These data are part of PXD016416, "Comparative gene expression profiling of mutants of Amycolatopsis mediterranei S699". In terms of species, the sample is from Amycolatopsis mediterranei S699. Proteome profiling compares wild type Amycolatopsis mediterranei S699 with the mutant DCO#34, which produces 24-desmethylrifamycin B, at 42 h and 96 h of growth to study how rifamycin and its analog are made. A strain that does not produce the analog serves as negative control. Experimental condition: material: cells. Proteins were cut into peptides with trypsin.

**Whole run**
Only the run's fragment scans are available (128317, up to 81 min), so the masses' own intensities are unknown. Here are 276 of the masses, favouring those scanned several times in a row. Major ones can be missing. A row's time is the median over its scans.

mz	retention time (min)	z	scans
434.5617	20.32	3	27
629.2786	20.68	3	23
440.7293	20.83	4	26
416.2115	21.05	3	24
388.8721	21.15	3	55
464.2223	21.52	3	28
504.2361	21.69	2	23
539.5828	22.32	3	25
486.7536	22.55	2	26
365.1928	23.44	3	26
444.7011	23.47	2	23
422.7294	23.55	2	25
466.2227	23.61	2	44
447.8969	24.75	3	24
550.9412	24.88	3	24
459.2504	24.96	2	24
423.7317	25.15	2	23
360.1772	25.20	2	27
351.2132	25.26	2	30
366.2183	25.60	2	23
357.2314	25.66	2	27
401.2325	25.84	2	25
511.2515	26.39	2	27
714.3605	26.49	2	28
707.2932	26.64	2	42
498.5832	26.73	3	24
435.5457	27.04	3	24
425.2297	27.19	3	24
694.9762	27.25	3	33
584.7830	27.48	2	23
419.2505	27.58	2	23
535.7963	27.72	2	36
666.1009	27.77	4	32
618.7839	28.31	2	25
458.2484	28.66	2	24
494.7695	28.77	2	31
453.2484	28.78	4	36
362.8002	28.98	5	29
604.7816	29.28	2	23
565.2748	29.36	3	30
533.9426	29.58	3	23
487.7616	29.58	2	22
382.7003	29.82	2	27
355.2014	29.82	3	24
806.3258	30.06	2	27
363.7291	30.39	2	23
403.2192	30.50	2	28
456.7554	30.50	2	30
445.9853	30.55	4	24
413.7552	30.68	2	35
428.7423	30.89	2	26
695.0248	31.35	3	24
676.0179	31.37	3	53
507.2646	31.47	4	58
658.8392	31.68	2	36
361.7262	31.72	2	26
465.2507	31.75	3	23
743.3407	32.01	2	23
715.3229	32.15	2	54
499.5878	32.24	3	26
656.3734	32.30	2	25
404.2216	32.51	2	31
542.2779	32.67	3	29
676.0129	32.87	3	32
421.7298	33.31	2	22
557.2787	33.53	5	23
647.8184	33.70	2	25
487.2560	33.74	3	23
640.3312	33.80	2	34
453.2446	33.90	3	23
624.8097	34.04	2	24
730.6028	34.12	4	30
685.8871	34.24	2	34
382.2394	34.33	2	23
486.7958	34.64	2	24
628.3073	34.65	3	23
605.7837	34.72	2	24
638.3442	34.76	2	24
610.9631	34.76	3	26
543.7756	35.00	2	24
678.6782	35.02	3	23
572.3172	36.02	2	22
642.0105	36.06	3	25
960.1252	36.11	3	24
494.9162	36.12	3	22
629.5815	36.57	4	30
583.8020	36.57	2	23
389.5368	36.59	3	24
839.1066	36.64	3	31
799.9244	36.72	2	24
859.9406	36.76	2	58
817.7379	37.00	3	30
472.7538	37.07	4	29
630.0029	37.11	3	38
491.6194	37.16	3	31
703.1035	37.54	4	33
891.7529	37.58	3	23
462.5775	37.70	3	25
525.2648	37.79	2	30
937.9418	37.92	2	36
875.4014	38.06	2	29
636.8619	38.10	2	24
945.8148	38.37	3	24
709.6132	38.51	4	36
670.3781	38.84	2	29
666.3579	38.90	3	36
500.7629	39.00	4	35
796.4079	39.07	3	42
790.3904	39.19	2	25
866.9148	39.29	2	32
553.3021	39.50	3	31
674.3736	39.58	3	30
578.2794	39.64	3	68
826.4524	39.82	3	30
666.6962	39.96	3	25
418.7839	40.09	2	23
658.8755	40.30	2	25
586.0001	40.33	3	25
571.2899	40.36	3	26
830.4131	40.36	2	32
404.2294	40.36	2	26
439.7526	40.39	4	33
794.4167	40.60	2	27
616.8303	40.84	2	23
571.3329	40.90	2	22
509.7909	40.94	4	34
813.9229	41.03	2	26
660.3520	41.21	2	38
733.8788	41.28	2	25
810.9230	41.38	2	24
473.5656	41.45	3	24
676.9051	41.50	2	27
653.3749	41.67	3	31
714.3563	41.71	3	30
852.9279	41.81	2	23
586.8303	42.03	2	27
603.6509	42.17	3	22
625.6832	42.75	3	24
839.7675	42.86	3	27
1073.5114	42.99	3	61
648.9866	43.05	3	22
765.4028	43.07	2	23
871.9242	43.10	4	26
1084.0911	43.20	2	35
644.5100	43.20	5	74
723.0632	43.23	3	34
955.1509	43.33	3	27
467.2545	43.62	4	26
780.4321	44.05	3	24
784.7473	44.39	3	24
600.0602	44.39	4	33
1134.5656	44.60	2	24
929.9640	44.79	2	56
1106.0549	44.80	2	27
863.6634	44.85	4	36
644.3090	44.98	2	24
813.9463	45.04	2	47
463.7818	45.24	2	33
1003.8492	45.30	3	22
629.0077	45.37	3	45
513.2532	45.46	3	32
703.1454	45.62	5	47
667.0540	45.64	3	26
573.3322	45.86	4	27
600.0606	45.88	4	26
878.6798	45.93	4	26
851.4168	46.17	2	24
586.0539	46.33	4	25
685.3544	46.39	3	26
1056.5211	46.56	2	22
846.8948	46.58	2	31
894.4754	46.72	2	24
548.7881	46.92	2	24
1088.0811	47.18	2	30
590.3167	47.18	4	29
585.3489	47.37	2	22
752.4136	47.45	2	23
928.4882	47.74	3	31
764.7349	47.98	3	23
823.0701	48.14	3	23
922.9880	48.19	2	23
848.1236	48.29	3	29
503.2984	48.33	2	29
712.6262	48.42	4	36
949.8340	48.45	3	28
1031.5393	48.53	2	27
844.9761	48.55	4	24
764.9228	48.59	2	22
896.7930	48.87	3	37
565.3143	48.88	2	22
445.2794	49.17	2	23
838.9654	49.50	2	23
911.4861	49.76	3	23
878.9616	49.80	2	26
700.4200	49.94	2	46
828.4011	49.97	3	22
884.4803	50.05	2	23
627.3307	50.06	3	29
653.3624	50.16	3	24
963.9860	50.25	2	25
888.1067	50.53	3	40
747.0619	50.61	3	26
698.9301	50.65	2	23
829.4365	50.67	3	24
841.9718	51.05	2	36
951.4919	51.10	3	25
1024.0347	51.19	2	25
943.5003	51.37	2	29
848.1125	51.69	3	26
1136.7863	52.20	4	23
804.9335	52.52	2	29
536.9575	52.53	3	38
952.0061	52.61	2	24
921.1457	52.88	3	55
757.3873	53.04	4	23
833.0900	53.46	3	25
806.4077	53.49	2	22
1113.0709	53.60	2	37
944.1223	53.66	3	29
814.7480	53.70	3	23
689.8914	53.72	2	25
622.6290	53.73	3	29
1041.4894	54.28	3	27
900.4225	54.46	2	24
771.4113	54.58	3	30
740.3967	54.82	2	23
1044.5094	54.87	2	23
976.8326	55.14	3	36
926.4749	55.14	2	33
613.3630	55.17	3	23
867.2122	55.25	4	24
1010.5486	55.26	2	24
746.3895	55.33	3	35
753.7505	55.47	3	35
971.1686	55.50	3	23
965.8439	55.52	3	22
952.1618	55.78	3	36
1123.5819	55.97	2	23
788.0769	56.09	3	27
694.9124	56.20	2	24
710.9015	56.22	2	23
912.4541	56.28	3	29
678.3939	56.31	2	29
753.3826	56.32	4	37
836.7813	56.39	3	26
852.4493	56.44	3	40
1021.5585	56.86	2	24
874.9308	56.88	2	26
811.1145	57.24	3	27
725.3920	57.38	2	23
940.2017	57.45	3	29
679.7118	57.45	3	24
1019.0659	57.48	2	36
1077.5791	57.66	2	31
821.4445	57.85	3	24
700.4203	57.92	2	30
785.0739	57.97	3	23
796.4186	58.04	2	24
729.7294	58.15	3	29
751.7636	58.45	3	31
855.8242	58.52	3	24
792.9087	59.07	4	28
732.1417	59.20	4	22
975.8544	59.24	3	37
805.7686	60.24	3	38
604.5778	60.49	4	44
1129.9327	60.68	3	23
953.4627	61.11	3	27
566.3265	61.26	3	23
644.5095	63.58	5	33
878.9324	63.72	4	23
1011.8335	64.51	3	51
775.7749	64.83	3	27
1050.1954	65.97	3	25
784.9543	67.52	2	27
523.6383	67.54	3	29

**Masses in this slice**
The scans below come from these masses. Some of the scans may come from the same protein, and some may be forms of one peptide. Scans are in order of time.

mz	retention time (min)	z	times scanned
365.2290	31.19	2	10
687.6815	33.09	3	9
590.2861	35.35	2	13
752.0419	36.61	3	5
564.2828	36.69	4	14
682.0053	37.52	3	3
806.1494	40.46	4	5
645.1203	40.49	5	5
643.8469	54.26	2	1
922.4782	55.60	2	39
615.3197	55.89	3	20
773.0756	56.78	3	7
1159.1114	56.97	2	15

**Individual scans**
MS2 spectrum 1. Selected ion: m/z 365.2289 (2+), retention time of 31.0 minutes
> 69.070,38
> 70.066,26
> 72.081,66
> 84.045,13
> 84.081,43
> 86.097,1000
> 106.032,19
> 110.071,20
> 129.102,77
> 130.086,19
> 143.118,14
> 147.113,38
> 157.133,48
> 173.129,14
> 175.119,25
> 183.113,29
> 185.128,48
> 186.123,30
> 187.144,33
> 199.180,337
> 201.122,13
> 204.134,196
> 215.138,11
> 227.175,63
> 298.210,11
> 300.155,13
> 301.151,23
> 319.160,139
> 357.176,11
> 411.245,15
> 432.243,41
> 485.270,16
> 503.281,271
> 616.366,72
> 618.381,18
Matched peaks: 84.081 is K-NH3 immonium | 86.097 is L/I immonium | 129.102 is y1-H2O | 130.086 is y1-NH3 | 147.113 is y1 | 157.133 is internal IA-CO | 185.128 is internal IA | 186.123 is y2-H2O | 199.180 is a2 | 204.134 is y2 | 227.175 is b2 | 298.210 is b3 | 300.155 is internal ALD | 301.151 is y3-H2O | 319.160 is y3 | 357.176 is internal ALDG | 432.243 is y4 | 485.270 is y5-H2O | 503.281 is y5 | 616.366 is y6
Matches:
- IIALDGK (prob. 0.98)
Protein: Succinate--CoA ligase [ADP-forming] subunit beta (sucC, A0A9R0NRH5)

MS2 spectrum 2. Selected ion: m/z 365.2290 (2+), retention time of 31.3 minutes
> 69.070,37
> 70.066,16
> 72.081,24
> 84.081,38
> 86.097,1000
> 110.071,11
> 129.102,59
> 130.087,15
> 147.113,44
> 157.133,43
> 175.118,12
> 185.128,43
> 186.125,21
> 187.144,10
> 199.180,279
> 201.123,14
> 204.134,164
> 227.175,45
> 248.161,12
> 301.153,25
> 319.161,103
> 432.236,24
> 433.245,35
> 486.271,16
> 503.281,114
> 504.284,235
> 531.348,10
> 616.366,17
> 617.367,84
The same precursor as scan 1 and at about the same time. Shared peaks include that scan's b2, y1, y2, y3, y5 and y6.
Matched peaks: 84.081 is K-NH3 immonium | 86.097 is L/I immonium | 129.102 is y1-H2O | 130.087 is y1-NH3 | 147.113 is y1 | 157.133 is internal IA-CO | 185.128 is internal IA | 186.125 is y2-H2O | 199.180 is a2 | 204.134 is y2 | 227.175 is b2 | 301.153 is y3-H2O | 319.161 is y3 | 503.281 is y5 | 616.366 is y6
Matches:
- IIALDGK (prob. 0.98)
Protein: Succinate--CoA ligase [ADP-forming] subunit beta (sucC, A0A9R0NRH5)

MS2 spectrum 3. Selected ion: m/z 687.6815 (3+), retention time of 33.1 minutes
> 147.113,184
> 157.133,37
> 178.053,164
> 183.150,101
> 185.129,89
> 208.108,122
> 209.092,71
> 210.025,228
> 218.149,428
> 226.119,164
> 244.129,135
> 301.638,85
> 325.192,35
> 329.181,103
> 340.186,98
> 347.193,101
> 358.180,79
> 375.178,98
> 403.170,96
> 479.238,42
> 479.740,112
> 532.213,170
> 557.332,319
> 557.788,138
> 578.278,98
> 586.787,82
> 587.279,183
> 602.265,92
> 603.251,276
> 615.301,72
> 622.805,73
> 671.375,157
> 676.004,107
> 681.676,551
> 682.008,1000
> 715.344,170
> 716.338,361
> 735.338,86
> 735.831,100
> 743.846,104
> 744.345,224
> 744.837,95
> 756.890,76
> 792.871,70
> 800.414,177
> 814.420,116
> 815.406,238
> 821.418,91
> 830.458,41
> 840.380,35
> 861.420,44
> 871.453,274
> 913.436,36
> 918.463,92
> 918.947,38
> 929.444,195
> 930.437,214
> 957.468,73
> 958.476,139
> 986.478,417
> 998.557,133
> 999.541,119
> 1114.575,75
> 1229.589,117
Matched peaks: 147.113 is y1 | 157.133 is internal AL-CO | 185.129 is internal AL | 208.108 is b2-H2O | 209.092 is b2-NH3 | 218.149 is y2 | 226.119 is b2 | 244.129 is internal DK | 301.638 is b6-H2O^2 | 329.181 is y3-H2O | 340.186 is internal PLE | 347.193 is y3 | 358.180 is b7-H2O^2 | 403.170 is b4-NH3 | 532.213 is b5-NH3 | 557.332 is y5 | 557.788 is y10^2 | 586.787 is b11-H2O^2 | 587.279 is b11-NH3^2 | 602.265 is b6-H2O | 603.251 is b6-NH3 | 615.301 is y11^2 | 622.805 is b12-NH3^2 | 671.375 is y6 | 681.676 is parent-H2O^3 | 682.008 is parent-NH3^3 | 715.344 is b7-H2O | 716.338 is b7-NH3 | 743.846 is b14-H2O^2 | 744.345 is b14-NH3^2 | 756.890 is y14^2 | 792.871 is b15-NH3^2 | 800.414 is y7 | 814.420 is b8-H2O | 815.406 is b8-NH3 | 821.418 is y15^2 | 871.453 is y8 | 913.436 is b17-H2O^2 | 918.463 is y17^2 | 929.444 is b9-H2O | 930.437 is b9-NH3 | 958.476 is y18-NH3^2 | 986.478 is y9 | 1114.575 is y10 | 1229.589 is y11
Matches:
- QPGHEALVDKDAENPLEAK (prob. 0.99)
Protein: Succinate--CoA ligase [ADP-forming] subunit beta (sucC, A0A9R0NRH5)

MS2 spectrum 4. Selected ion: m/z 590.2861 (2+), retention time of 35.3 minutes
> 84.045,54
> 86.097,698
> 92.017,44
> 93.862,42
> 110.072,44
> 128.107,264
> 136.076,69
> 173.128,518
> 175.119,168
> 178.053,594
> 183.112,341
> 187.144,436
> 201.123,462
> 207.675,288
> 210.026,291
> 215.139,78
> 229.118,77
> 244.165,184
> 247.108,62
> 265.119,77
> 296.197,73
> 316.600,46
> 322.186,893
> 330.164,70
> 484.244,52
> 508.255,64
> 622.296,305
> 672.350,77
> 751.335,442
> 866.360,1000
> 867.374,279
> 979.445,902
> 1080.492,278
Matched peaks: 84.045 is E-H2O immonium | 86.097 is L/I immonium | 173.128 is a2 | 175.119 is y1 | 183.112 is b2-H2O | 187.144 is internal TL-CO | 201.123 is b2 | 215.139 is internal TL | 229.118 is internal LD | 296.197 is b3-H2O | 322.186 is y2 | 330.164 is internal TLD | 508.255 is y4 | 622.296 is y5 | 751.335 is y6 | 866.360 is y7 | 979.445 is y8 | 1080.492 is y9
Matches:
- VTLDENADFR (prob. 0.99)
Protein: Succinate--CoA ligase [ADP-forming] subunit beta (sucC, A0A9R0NRH5)

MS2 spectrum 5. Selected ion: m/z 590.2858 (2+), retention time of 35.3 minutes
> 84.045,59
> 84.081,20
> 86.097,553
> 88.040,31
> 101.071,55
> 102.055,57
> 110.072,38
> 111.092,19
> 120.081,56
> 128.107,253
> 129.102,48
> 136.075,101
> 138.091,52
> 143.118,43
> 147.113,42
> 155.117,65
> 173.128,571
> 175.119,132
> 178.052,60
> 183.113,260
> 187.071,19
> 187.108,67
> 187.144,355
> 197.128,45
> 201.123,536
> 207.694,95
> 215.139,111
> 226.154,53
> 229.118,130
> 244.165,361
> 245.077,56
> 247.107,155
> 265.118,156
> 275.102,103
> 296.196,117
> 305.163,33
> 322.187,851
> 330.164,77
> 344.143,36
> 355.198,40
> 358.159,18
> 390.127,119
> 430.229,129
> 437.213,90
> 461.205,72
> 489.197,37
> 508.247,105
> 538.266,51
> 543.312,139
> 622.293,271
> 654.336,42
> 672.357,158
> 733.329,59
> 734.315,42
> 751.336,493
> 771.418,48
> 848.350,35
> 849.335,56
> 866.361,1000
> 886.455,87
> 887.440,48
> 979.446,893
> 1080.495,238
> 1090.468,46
Same precursor as scan 4 and at about the same time. Recurring here: that scan's y1, y2, y4, y5, y6, y7, y8 and y9.
Matched peaks: 84.045 is E-H2O immonium | 86.097 is L/I immonium | 88.040 is D immonium | 102.055 is E immonium | 120.081 is F immonium | 173.128 is a2 | 175.119 is y1 | 183.113 is b2-H2O | 187.071 is internal AD | 187.144 is internal TL-CO | 197.128 is internal TL-H2O | 201.123 is b2 | 215.139 is internal TL | 229.118 is internal LD | 245.077 is internal DE | 296.196 is b3-H2O | 305.163 is y2-NH3 | 322.187 is y2 | 330.164 is internal TLD | 358.159 is internal LDE | 437.213 is y3 | 508.247 is y4 | 622.293 is y5 | 733.329 is y6-H2O | 734.315 is y6-NH3 | 751.336 is y6 | 848.350 is y7-H2O | 849.335 is y7-NH3 | 866.361 is y7 | 979.446 is y8 | 1080.495 is y9
Matches:
- VTLDENADFR (prob. 0.99)
Protein: Succinate--CoA ligase [ADP-forming] subunit beta (sucC, A0A9R0NRH5)

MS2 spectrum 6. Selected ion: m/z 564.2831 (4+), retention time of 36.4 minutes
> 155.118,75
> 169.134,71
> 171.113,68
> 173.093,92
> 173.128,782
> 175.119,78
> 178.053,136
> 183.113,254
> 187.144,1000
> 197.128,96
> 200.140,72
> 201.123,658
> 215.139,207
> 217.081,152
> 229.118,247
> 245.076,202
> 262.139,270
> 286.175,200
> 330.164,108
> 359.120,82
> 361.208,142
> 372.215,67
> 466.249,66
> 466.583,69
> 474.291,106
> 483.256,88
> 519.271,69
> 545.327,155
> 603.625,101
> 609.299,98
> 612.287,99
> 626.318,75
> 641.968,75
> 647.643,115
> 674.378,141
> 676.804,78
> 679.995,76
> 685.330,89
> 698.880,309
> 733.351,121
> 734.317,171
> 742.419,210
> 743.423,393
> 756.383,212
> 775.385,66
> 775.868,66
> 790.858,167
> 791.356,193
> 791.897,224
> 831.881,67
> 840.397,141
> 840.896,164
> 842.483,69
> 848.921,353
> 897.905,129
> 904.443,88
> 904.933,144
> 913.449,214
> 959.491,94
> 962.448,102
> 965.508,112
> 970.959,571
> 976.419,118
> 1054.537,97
Matched peaks: 173.128 is a2 | 183.113 is b2-H2O | 187.144 is internal TL-CO | 197.128 is internal TL-H2O | 201.123 is b2 | 215.139 is internal TL | 217.081 is internal DE-CO | 229.118 is internal LD | 245.076 is internal DE | 262.139 is y2 | 330.164 is internal TLD | 359.120 is internal DEN | 361.208 is y3 | 466.249 is y12^3 | 466.583 is y12^3 13C | 474.291 is y4 | 483.256 is y9^2 | 545.327 is y5 | 609.299 is y16^3 | 647.643 is y17^3 | 674.378 is y6 | 685.330 is y18^3 | 698.880 is y12^2 | 756.383 is y13^2 | 791.897 is y14^2 | 840.397 is y15-NH3^2 | 840.896 is y15-NH3^2 13C | 848.921 is y15^2 | 904.443 is y16-H2O^2 | 904.933 is y16-NH3^2 | 913.449 is y16^2 | 962.448 is y17-NH3^2 | 965.508 is y9 | 970.959 is y17^2
Matches:
- VTLDENADFRQPGHEALVDK (prob. 0.99)
Protein: Succinate--CoA ligase [ADP-forming] subunit beta (sucC, A0A9R0NRH5)

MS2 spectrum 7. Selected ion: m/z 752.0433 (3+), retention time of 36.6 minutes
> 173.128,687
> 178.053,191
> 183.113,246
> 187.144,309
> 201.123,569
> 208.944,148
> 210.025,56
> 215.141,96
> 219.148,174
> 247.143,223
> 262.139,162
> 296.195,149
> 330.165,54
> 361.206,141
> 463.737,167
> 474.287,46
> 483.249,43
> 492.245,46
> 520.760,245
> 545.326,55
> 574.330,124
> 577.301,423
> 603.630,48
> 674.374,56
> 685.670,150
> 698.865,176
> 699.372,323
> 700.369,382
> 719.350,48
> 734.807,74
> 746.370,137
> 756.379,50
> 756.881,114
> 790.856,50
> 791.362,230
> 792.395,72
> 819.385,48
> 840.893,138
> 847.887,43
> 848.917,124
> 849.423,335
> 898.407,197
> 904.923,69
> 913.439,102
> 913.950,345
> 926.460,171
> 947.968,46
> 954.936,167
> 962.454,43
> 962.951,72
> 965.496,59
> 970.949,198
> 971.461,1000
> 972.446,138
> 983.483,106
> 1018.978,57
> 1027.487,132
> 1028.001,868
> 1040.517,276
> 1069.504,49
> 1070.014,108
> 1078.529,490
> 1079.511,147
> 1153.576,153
Same neutral mass as scan 6, in a different charge state and at about the same time. Shared peaks include that scan's y6, y9, y9^2, y12^2, y13^2, y15^2, y16^2 and y17^2.
Matched peaks: 173.128 is a2 | 183.113 is b2-H2O | 201.123 is b2 | 262.139 is y2 | 296.195 is b3-H2O | 330.165 is internal TLD | 361.206 is y3 | 474.287 is y4 | 483.249 is y9^2 | 545.326 is y5 | 674.374 is y6 | 698.865 is y12^2 | 746.370 is parent-NH3^3 | 756.379 is y13^2 | 848.917 is y15^2 | 904.923 is y16-NH3^2 | 913.439 is y16^2 | 962.454 is y17-NH3^2 | 962.951 is y17-NH3^2 13C | 965.496 is y9 | 970.949 is y17^2 | 1018.978 is y18-NH3^2 | 1027.487 is y18^2 | 1069.504 is y19-NH3^2 | 1070.014 is y19-NH3^2 13C
Matches:
- VTLDENADFRQPGHEALVDK (prob. 0.99)
Protein: Succinate--CoA ligase [ADP-forming] subunit beta (sucC, A0A9R0NRH5)

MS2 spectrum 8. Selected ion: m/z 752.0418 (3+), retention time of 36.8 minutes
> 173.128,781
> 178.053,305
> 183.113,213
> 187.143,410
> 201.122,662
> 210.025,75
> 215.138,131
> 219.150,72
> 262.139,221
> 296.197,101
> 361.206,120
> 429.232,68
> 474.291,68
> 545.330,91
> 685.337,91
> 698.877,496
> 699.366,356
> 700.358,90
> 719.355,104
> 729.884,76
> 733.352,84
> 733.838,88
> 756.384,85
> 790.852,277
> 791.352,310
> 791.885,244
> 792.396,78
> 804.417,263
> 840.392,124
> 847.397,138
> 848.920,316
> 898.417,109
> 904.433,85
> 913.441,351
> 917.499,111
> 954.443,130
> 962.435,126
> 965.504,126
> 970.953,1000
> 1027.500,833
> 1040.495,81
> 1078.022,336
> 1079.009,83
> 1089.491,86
The same neutral mass as scan 6, at another charge and at about the same time. The peaks in common include scan 6's y5, y9, y12^2, y13^2, y15^2, y16^2, y17^2 and y18^3.
Matched peaks: 173.128 is a2 | 183.113 is b2-H2O | 187.143 is internal TL-CO | 201.122 is b2 | 215.138 is internal TL | 262.139 is y2 | 296.197 is b3-H2O | 361.206 is y3 | 429.232 is b4 | 474.291 is y4 | 545.330 is y5 | 685.337 is y18^3 | 698.877 is y12^2 | 756.384 is y13^2 | 848.920 is y15^2 | 904.433 is y16-H2O^2 | 913.441 is y16^2 | 962.435 is y17-NH3^2 | 965.504 is y9 | 970.953 is y17^2 | 1027.500 is y18^2 | 1078.022 is y19^2
Matches:
- VTLDENADFRQPGHEALVDK (prob. 0.99)
Protein: Succinate--CoA ligase [ADP-forming] subunit beta (sucC, A0A9R0NRH5)

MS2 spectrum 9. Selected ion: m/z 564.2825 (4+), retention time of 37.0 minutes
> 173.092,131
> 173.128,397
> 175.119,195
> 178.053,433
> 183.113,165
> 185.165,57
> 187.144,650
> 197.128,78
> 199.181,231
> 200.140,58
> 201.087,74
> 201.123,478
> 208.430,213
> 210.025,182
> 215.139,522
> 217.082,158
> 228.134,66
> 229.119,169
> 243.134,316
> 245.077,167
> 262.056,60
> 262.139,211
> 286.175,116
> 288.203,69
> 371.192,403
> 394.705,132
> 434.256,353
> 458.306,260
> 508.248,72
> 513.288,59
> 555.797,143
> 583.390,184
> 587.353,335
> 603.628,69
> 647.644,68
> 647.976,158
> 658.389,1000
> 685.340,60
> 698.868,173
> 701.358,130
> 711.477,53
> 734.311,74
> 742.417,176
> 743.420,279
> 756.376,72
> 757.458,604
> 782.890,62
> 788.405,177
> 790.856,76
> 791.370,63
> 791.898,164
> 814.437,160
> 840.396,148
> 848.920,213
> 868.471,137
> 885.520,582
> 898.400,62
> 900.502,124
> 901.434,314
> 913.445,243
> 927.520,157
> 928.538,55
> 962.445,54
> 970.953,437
The same precursor as scan 6. Recurring here: that scan's y12^2, y13^2, y14^2, y15^2, y16^2, y17^2, y17^3 and y18^3.
Matched peaks: 173.128 is a2 | 183.113 is b2-H2O | 201.123 is b2 | 262.139 is y2 | 647.644 is y17^3 | 685.340 is y18^3 | 698.868 is y12^2 | 756.376 is y13^2 | 782.890 is y14-H2O^2 | 791.898 is y14^2 | 840.396 is y15-NH3^2 | 848.920 is y15^2 | 913.445 is y16^2 | 962.445 is y17-NH3^2 | 970.953 is y17^2
Matches:
- VTLDENADFRQPGHEALVDK (prob. 0.90)
Protein: Succinate--CoA ligase [ADP-forming] subunit beta (sucC, A0A9R0NRH5)

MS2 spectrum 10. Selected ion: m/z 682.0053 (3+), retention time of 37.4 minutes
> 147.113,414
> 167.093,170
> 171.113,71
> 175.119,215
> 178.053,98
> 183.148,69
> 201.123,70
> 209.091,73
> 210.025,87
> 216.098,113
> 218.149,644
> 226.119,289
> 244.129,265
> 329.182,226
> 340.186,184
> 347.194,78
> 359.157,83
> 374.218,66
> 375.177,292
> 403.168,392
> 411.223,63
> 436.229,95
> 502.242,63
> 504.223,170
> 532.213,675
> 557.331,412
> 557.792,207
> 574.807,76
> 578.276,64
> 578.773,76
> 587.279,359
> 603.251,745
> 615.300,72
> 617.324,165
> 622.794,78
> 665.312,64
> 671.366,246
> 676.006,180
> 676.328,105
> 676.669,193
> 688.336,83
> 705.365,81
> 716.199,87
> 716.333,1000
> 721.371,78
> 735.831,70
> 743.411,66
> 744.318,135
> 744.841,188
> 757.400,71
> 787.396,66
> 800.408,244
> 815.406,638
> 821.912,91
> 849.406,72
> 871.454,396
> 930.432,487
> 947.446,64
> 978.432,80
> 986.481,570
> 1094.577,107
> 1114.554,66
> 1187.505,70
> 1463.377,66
Against scan 3, the neutral mass is about 17.03 Da lighter. The peaks in common include that scan's y5, y6, y7, y8, y9, y10, y10^2 and y11^2. Moved by the same mass: scan 3's b2 to 209.091.
Matched peaks: 147.113 is y1 | 201.123 is y2-NH3 | 209.091 is b2 | 218.149 is y2 | 244.129 is internal DK | 329.182 is y3-H2O | 340.186 is internal PLE | 347.194 is y3 | 359.157 is internal DKD | 375.177 is a4 | 403.168 is b4 | 411.223 is internal PLEA | 436.229 is y8^2 | 504.223 is a5 | 532.213 is b5 | 557.331 is y5 | 557.792 is y10^2 | 578.276 is b11-H2O^2 | 578.773 is b11-NH3^2 | 587.279 is b11^2 | 603.251 is b6 | 615.300 is y11^2 | 622.794 is b12^2 | 671.366 is y6 | 676.006 is parent-H2O^3 | 676.328 is parent-NH3^3 | 676.669 is parent-NH3^3 13C | 688.336 is a7 | 716.333 is b7 | 721.371 is y13^2 | 735.831 is b14-NH3^2 | 800.408 is y7 | 815.406 is b8 | 849.406 is b16^2 | 871.454 is y8 | 930.432 is b9 | 986.481 is y9 | 1114.554 is y10
Matches:
- (-17.03)-QPGHEALVDKDAENPLEAK (prob. 0.99)
Protein: Succinate--CoA ligase [ADP-forming] subunit beta (sucC, A0A9R0NRH5)

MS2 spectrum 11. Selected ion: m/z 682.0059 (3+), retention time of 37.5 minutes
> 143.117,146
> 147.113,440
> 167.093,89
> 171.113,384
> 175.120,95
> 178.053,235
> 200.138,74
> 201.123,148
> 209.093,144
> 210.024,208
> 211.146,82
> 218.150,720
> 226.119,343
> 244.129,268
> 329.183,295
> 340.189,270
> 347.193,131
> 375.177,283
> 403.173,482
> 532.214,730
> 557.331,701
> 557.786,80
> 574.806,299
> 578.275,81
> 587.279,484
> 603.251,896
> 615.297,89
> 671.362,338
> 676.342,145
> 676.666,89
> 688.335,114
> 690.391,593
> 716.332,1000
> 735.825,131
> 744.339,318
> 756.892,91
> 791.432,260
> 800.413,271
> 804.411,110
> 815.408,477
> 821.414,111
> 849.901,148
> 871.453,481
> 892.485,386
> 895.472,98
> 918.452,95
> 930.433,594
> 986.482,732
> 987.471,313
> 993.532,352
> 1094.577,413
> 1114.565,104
Same precursor as scan 10 and at about the same time. Recurring here: scan 10's y5, y6, y7, y8, y9, y10, y10^2 and y11^2.
Matched peaks: 147.113 is y1 | 200.138 is y2-H2O | 201.123 is y2-NH3 | 209.093 is b2 | 211.146 is internal PL | 218.150 is y2 | 244.129 is internal DK | 329.183 is y3-H2O | 347.193 is y3 | 375.177 is a4 | 403.173 is b4 | 532.214 is b5 | 557.331 is y5 | 557.786 is y10^2 | 578.275 is b11-H2O^2 | 587.279 is b11^2 | 603.251 is b6 | 615.297 is y11^2 | 671.362 is y6 | 676.342 is parent-NH3^3 | 688.335 is a7 | 716.332 is b7 | 735.825 is b14-NH3^2 | 744.339 is b14^2 | 756.892 is y14^2 | 800.413 is y7 | 815.408 is b8 | 821.414 is y15^2 | 871.453 is y8 | 918.452 is y17^2 | 930.433 is b9 | 986.482 is y9 | 1114.565 is y10
Matches:
- (-17.03)-QPGHEALVDKDAENPLEAK (prob. 0.99)
Protein: Succinate--CoA ligase [ADP-forming] subunit beta (sucC, A0A9R0NRH5)
Probably mixed in: AVVTTTTPIAAYR (2+), giving 171.113 is b2 | 175.120 is y1 | 690.391 is y6 | 892.485 is y8 | 993.532 is y9 | 1094.577 is y10

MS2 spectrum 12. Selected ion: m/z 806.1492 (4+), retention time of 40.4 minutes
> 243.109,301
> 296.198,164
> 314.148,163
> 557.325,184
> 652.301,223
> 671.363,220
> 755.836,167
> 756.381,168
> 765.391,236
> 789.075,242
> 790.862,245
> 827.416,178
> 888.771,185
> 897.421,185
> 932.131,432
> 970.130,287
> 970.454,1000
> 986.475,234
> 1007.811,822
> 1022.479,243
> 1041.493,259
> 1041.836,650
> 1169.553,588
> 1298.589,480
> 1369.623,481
Compared with scan 3, this peptide measures about 1160.55 Da heavier. Shared peaks include that scan's y5, y6 and y9.
Matched peaks: 296.198 is b3-H2O | 557.325 is y5 | 671.363 is y6 | 790.862 is b14^2 | 888.771 is y24^3 | 970.130 is y26^3 | 986.475 is y9 | 1007.811 is y27^3 | 1022.479 is y19-NH3^2 | 1041.493 is y28^3 | 1041.836 is y28^3 13C | 1369.623 is b12-NH3
Matches:
- VTLDENADFRQPGHEALVDKDAENPLEAK (prob. 0.90)
Protein: Succinate--CoA ligase [ADP-forming] subunit beta (sucC, A0A9R0NRH5)

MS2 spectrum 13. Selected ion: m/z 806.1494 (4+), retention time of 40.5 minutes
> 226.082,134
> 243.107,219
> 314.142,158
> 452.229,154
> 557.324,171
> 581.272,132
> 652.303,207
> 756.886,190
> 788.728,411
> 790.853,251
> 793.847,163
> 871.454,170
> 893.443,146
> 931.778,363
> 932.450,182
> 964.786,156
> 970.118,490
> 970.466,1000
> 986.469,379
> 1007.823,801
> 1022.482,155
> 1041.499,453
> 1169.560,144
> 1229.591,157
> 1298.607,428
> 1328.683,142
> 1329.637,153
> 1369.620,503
The same precursor as scan 12 and at about the same time. The peaks in common include that scan's y5, y9, y26^3, y27^3 and y28^3.
Matched peaks: 557.324 is y5 | 581.272 is b10^2 | 756.886 is y14^2 | 788.728 is y21^3 | 871.454 is y8 | 931.778 is y25^3 | 970.118 is y26^3 | 986.469 is y9 | 1007.823 is y27^3 | 1022.482 is y19-NH3^2 | 1041.499 is y28^3 | 1229.591 is y11 | 1369.620 is b12-NH3
Matches:
- VTLDENADFRQPGHEALVDKDAENPLEAK (prob. 0.90)
Protein: Succinate--CoA ligase [ADP-forming] subunit beta (sucC, A0A9R0NRH5)

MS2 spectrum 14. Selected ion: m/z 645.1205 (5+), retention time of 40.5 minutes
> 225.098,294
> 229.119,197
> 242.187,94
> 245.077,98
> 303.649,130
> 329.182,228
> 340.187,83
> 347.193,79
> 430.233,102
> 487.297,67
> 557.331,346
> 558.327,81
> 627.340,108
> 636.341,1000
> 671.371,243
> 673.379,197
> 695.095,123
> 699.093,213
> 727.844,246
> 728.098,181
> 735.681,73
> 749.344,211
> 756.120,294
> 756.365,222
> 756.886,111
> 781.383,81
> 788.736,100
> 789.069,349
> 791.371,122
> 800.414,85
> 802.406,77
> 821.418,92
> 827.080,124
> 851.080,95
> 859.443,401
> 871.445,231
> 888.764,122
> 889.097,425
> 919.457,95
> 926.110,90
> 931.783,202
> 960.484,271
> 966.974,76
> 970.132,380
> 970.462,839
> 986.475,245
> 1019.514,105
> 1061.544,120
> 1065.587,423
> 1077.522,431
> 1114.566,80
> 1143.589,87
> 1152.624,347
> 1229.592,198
Same neutral mass as scan 12, at another charge and at about the same time. The peaks in common include that scan's y5, y6, y9, y24^3 and y26^3.
Matched peaks: 329.182 is y3-H2O | 340.187 is internal PLE | 347.193 is y3 | 557.331 is y5 | 671.371 is y6 | 756.886 is y14^2 | 788.736 is y21^3 | 800.414 is y7 | 821.418 is y15^2 | 827.080 is y22^3 | 851.080 is b23^3 | 871.445 is y8 | 888.764 is y24^3 | 889.097 is b24^3 | 931.783 is y25^3 | 966.974 is y18^2 | 970.132 is y26^3 | 970.462 is y26^3 13C | 986.475 is y9 | 1114.566 is y10 | 1229.592 is y11
Matches:
- VTLDENADFRQPGHEALVDKDAENPLEAK (prob. 0.99)
Protein: Succinate--CoA ligase [ADP-forming] subunit beta (sucC, A0A9R0NRH5)

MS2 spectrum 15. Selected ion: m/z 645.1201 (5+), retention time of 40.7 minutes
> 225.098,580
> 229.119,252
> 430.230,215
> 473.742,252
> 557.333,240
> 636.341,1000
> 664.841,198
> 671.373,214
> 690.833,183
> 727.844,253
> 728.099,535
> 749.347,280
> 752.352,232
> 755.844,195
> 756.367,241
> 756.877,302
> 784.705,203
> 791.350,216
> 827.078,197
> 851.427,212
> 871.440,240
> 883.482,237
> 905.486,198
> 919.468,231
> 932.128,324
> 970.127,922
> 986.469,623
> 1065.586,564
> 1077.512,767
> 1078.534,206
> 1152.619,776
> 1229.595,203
The same precursor as scan 14 and at about the same time. Shared peaks include that scan's y5, y6, y8, y9, y11, y22^3 and y26^3.
Matched peaks: 557.333 is y5 | 664.841 is y12^2 | 671.373 is y6 | 827.078 is y22^3 | 871.440 is y8 | 970.127 is y26^3 | 986.469 is y9 | 1229.595 is y11
Matches:
- VTLDENADFRQPGHEALVDKDAENPLEAK (prob. 0.90)
Protein: Succinate--CoA ligase [ADP-forming] subunit beta (sucC, A0A9R0NRH5)

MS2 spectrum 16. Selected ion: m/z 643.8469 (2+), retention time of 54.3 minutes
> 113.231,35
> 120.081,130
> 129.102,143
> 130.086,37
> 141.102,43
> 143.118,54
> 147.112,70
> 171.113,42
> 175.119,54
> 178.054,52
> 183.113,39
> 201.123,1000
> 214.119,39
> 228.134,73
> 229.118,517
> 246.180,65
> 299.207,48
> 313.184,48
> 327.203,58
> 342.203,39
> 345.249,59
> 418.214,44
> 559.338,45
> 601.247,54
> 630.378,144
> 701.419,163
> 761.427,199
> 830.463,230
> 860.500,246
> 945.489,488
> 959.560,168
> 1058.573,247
Matched peaks: 129.102 is y1-H2O | 130.086 is y1-NH3 | 147.112 is y1 | 201.123 is a2 | 229.118 is b2 | 246.180 is y2 | 342.203 is b3 | 345.249 is y3 | 559.338 is y5 | 630.378 is y6 | 701.419 is y7 | 830.463 is y8 | 945.489 is y9 | 1058.573 is y10
Matches:
- DIIDEAADVVVK (prob. 0.99)
Protein: Succinate--CoA ligase [ADP-forming] subunit beta (sucC, A0A9R0NRH5)

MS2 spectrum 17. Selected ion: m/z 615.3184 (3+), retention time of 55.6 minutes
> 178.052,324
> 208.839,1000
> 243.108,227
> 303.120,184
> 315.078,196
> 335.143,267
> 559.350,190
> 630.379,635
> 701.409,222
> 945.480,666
Relative to scan 16, the neutral mass is about 557.25 Da heavier. The peaks in common include scan 16's y5, y6, y7 and y9.
Matched peaks: 243.108 is b3 | 559.350 is y5 | 630.379 is y6 | 701.409 is y7 | 945.480 is y9
Matches:
- AGNFPADIIDEAADVVVK (prob. 0.90)
Protein: Succinate--CoA ligase [ADP-forming] subunit beta (sucC, A0A9R0NRH5)

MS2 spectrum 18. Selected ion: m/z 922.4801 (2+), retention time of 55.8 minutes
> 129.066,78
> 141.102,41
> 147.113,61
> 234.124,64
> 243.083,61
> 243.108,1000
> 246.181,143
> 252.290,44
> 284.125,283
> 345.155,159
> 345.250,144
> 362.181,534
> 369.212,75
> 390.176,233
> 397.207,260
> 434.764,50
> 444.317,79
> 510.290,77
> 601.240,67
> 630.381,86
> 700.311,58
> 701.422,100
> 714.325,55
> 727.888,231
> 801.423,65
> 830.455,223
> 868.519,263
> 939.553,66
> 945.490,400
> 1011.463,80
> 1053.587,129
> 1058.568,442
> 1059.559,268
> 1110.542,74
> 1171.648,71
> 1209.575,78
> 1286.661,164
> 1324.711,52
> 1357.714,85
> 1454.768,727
The same neutral mass as scan 17, at another charge and at about the same time. Recurring here: scan 17's b3, y6, y7 and y9.
Matched peaks: 129.066 is b2 | 147.113 is y1 | 243.108 is b3 | 246.181 is y2 | 284.125 is internal PAD | 345.250 is y3 | 362.181 is a4 | 390.176 is b4 | 397.207 is internal PADI | 444.317 is y4 | 510.290 is internal PADII | 630.381 is y6 | 701.422 is y7 | 727.888 is y14^2 | 801.423 is y15^2 | 830.455 is y8 | 945.490 is y9 | 1058.568 is y10 | 1171.648 is y11 | 1357.714 is y13 | 1454.768 is y14
Matches:
- AGNFPADIIDEAADVVVK (prob. 0.99)
Protein: Succinate--CoA ligase [ADP-forming] subunit beta (sucC, A0A9R0NRH5)

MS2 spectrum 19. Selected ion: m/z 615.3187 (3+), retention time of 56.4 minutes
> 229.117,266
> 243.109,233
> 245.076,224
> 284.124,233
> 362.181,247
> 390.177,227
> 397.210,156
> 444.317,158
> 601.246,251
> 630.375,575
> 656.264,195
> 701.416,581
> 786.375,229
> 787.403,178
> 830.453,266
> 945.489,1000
Same precursor as scan 17. The peaks in common include that scan's b3, y6, y7 and y9.
Matched peaks: 229.117 is internal DI | 243.109 is b3 | 245.076 is internal DE | 284.124 is internal PAD | 362.181 is a4 | 390.177 is b4 | 397.210 is internal PADI | 444.317 is y4 | 630.375 is y6 | 656.264 is b7-NH3 | 701.416 is y7 | 786.375 is b8 | 830.453 is y8 | 945.489 is y9
Matches:
- AGNFPADIIDEAADVVVK (prob. 0.90)
Protein: Succinate--CoA ligase [ADP-forming] subunit beta (sucC, A0A9R0NRH5)

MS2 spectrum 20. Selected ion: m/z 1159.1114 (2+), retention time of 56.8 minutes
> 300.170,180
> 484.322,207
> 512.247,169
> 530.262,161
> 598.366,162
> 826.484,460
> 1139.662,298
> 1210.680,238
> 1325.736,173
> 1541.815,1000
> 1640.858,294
Matched peaks: 300.170 is b2 | 484.322 is y4 | 512.247 is b4-H2O | 530.262 is b4 | 598.366 is y5 | 826.484 is y7 | 1139.662 is y10 | 1325.736 is y12 | 1541.815 is y14
Matches:
- LWETFVSEDATLVEVNPLVR (prob. 0.90)
Protein: Succinate--CoA ligase [ADP-forming] subunit beta (sucC, A0A9R0NRH5)

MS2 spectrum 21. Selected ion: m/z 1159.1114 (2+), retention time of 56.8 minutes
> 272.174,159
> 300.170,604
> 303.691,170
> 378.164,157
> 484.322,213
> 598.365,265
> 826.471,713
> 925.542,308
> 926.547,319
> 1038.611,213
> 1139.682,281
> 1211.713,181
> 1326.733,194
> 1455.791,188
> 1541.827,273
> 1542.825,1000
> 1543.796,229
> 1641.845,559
Same precursor as scan 20 and at about the same time. Shared peaks include that scan's b2, y4, y5, y7, y10 and y14.
Matched peaks: 272.174 is a2 | 300.170 is b2 | 378.164 is internal ETF | 484.322 is y4 | 598.365 is y5 | 826.471 is y7 | 925.542 is y8 | 926.547 is y8 13C | 1038.611 is y9 | 1139.682 is y10 | 1541.827 is y14
Matches:
- LWETFVSEDATLVEVNPLVR (prob. 0.90)
Protein: Succinate--CoA ligase [ADP-forming] subunit beta (sucC, A0A9R0NRH5)

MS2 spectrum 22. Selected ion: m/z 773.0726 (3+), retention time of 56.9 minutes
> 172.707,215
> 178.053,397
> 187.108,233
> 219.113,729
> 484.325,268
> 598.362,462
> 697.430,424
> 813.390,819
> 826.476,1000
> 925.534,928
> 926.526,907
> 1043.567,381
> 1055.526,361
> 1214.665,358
The same neutral mass as scan 20, at another charge and at about the same time. The peaks in common include that scan's y4, y5 and y7.
Matched peaks: 187.108 is internal VS | 484.325 is y4 | 598.362 is y5 | 697.430 is y6 | 826.476 is y7 | 925.534 is y8
Matches:
- LWETFVSEDATLVEVNPLVR (prob. 0.90)
Protein: Succinate--CoA ligase [ADP-forming] subunit beta (sucC, A0A9R0NRH5)

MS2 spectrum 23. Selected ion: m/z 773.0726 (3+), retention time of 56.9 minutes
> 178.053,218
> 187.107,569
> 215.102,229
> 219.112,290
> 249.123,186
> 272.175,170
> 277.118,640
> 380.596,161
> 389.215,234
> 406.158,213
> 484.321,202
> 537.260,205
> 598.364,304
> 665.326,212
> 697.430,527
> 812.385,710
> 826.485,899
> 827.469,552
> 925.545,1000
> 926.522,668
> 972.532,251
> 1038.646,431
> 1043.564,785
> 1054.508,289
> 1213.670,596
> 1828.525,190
Same precursor as scan 22 and at about the same time. Recurring here: scan 22's y4, y5, y6, y7 and y8.
Matched peaks: 272.175 is a2 | 484.321 is y4 | 598.364 is y5 | 697.430 is y6 | 826.485 is y7 | 925.545 is y8 | 1038.646 is y9
Matches:
- LWETFVSEDATLVEVNPLVR (prob. 0.90)
Protein: Succinate--CoA ligase [ADP-forming] subunit beta (sucC, A0A9R0NRH5)
Probably mixed in: FAIGIANEVADALLK (2+), giving 219.112 is b2 | 389.215 is b4 | 972.532 is y9 | 1043.564 is y10 | 1213.670 is y12

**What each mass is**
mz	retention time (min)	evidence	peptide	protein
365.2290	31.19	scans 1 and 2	IIALDGK	sucC
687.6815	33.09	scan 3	QPGHEALVDKDAENPLEAK	sucC
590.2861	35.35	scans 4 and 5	VTLDENADFR	sucC
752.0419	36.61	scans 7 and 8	VTLDENADFRQPGHEALVDK	sucC
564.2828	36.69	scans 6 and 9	VTLDENADFRQPGHEALVDK	sucC
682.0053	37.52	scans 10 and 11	(-17.03)-QPGHEALVDKDAENPLEAK	sucC
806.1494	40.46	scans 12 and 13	VTLDENADFRQPGHEALVDKDAENPLEAK	sucC
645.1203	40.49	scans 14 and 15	VTLDENADFRQPGHEALVDKDAENPLEAK	sucC
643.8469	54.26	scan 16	DIIDEAADVVVK	sucC
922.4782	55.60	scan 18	AGNFPADIIDEAADVVVK	sucC
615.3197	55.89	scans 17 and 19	AGNFPADIIDEAADVVVK	sucC
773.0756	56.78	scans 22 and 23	LWETFVSEDATLVEVNPLVR	sucC
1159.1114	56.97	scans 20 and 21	LWETFVSEDATLVEVNPLVR	sucC

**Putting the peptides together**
- Scans 1, 2, 3, 4, 5, 6, 7, 8, 9, 10, 11, 12, 13, 14, 15, 16, 17, 18, 19, 20, 21, 22 and 23: 8 peptides of Succinate--CoA ligase [ADP-forming] subunit beta (sucC, A0A9R0NRH5). These scans cover residues 158-195 and 201-236 of its 389 residues.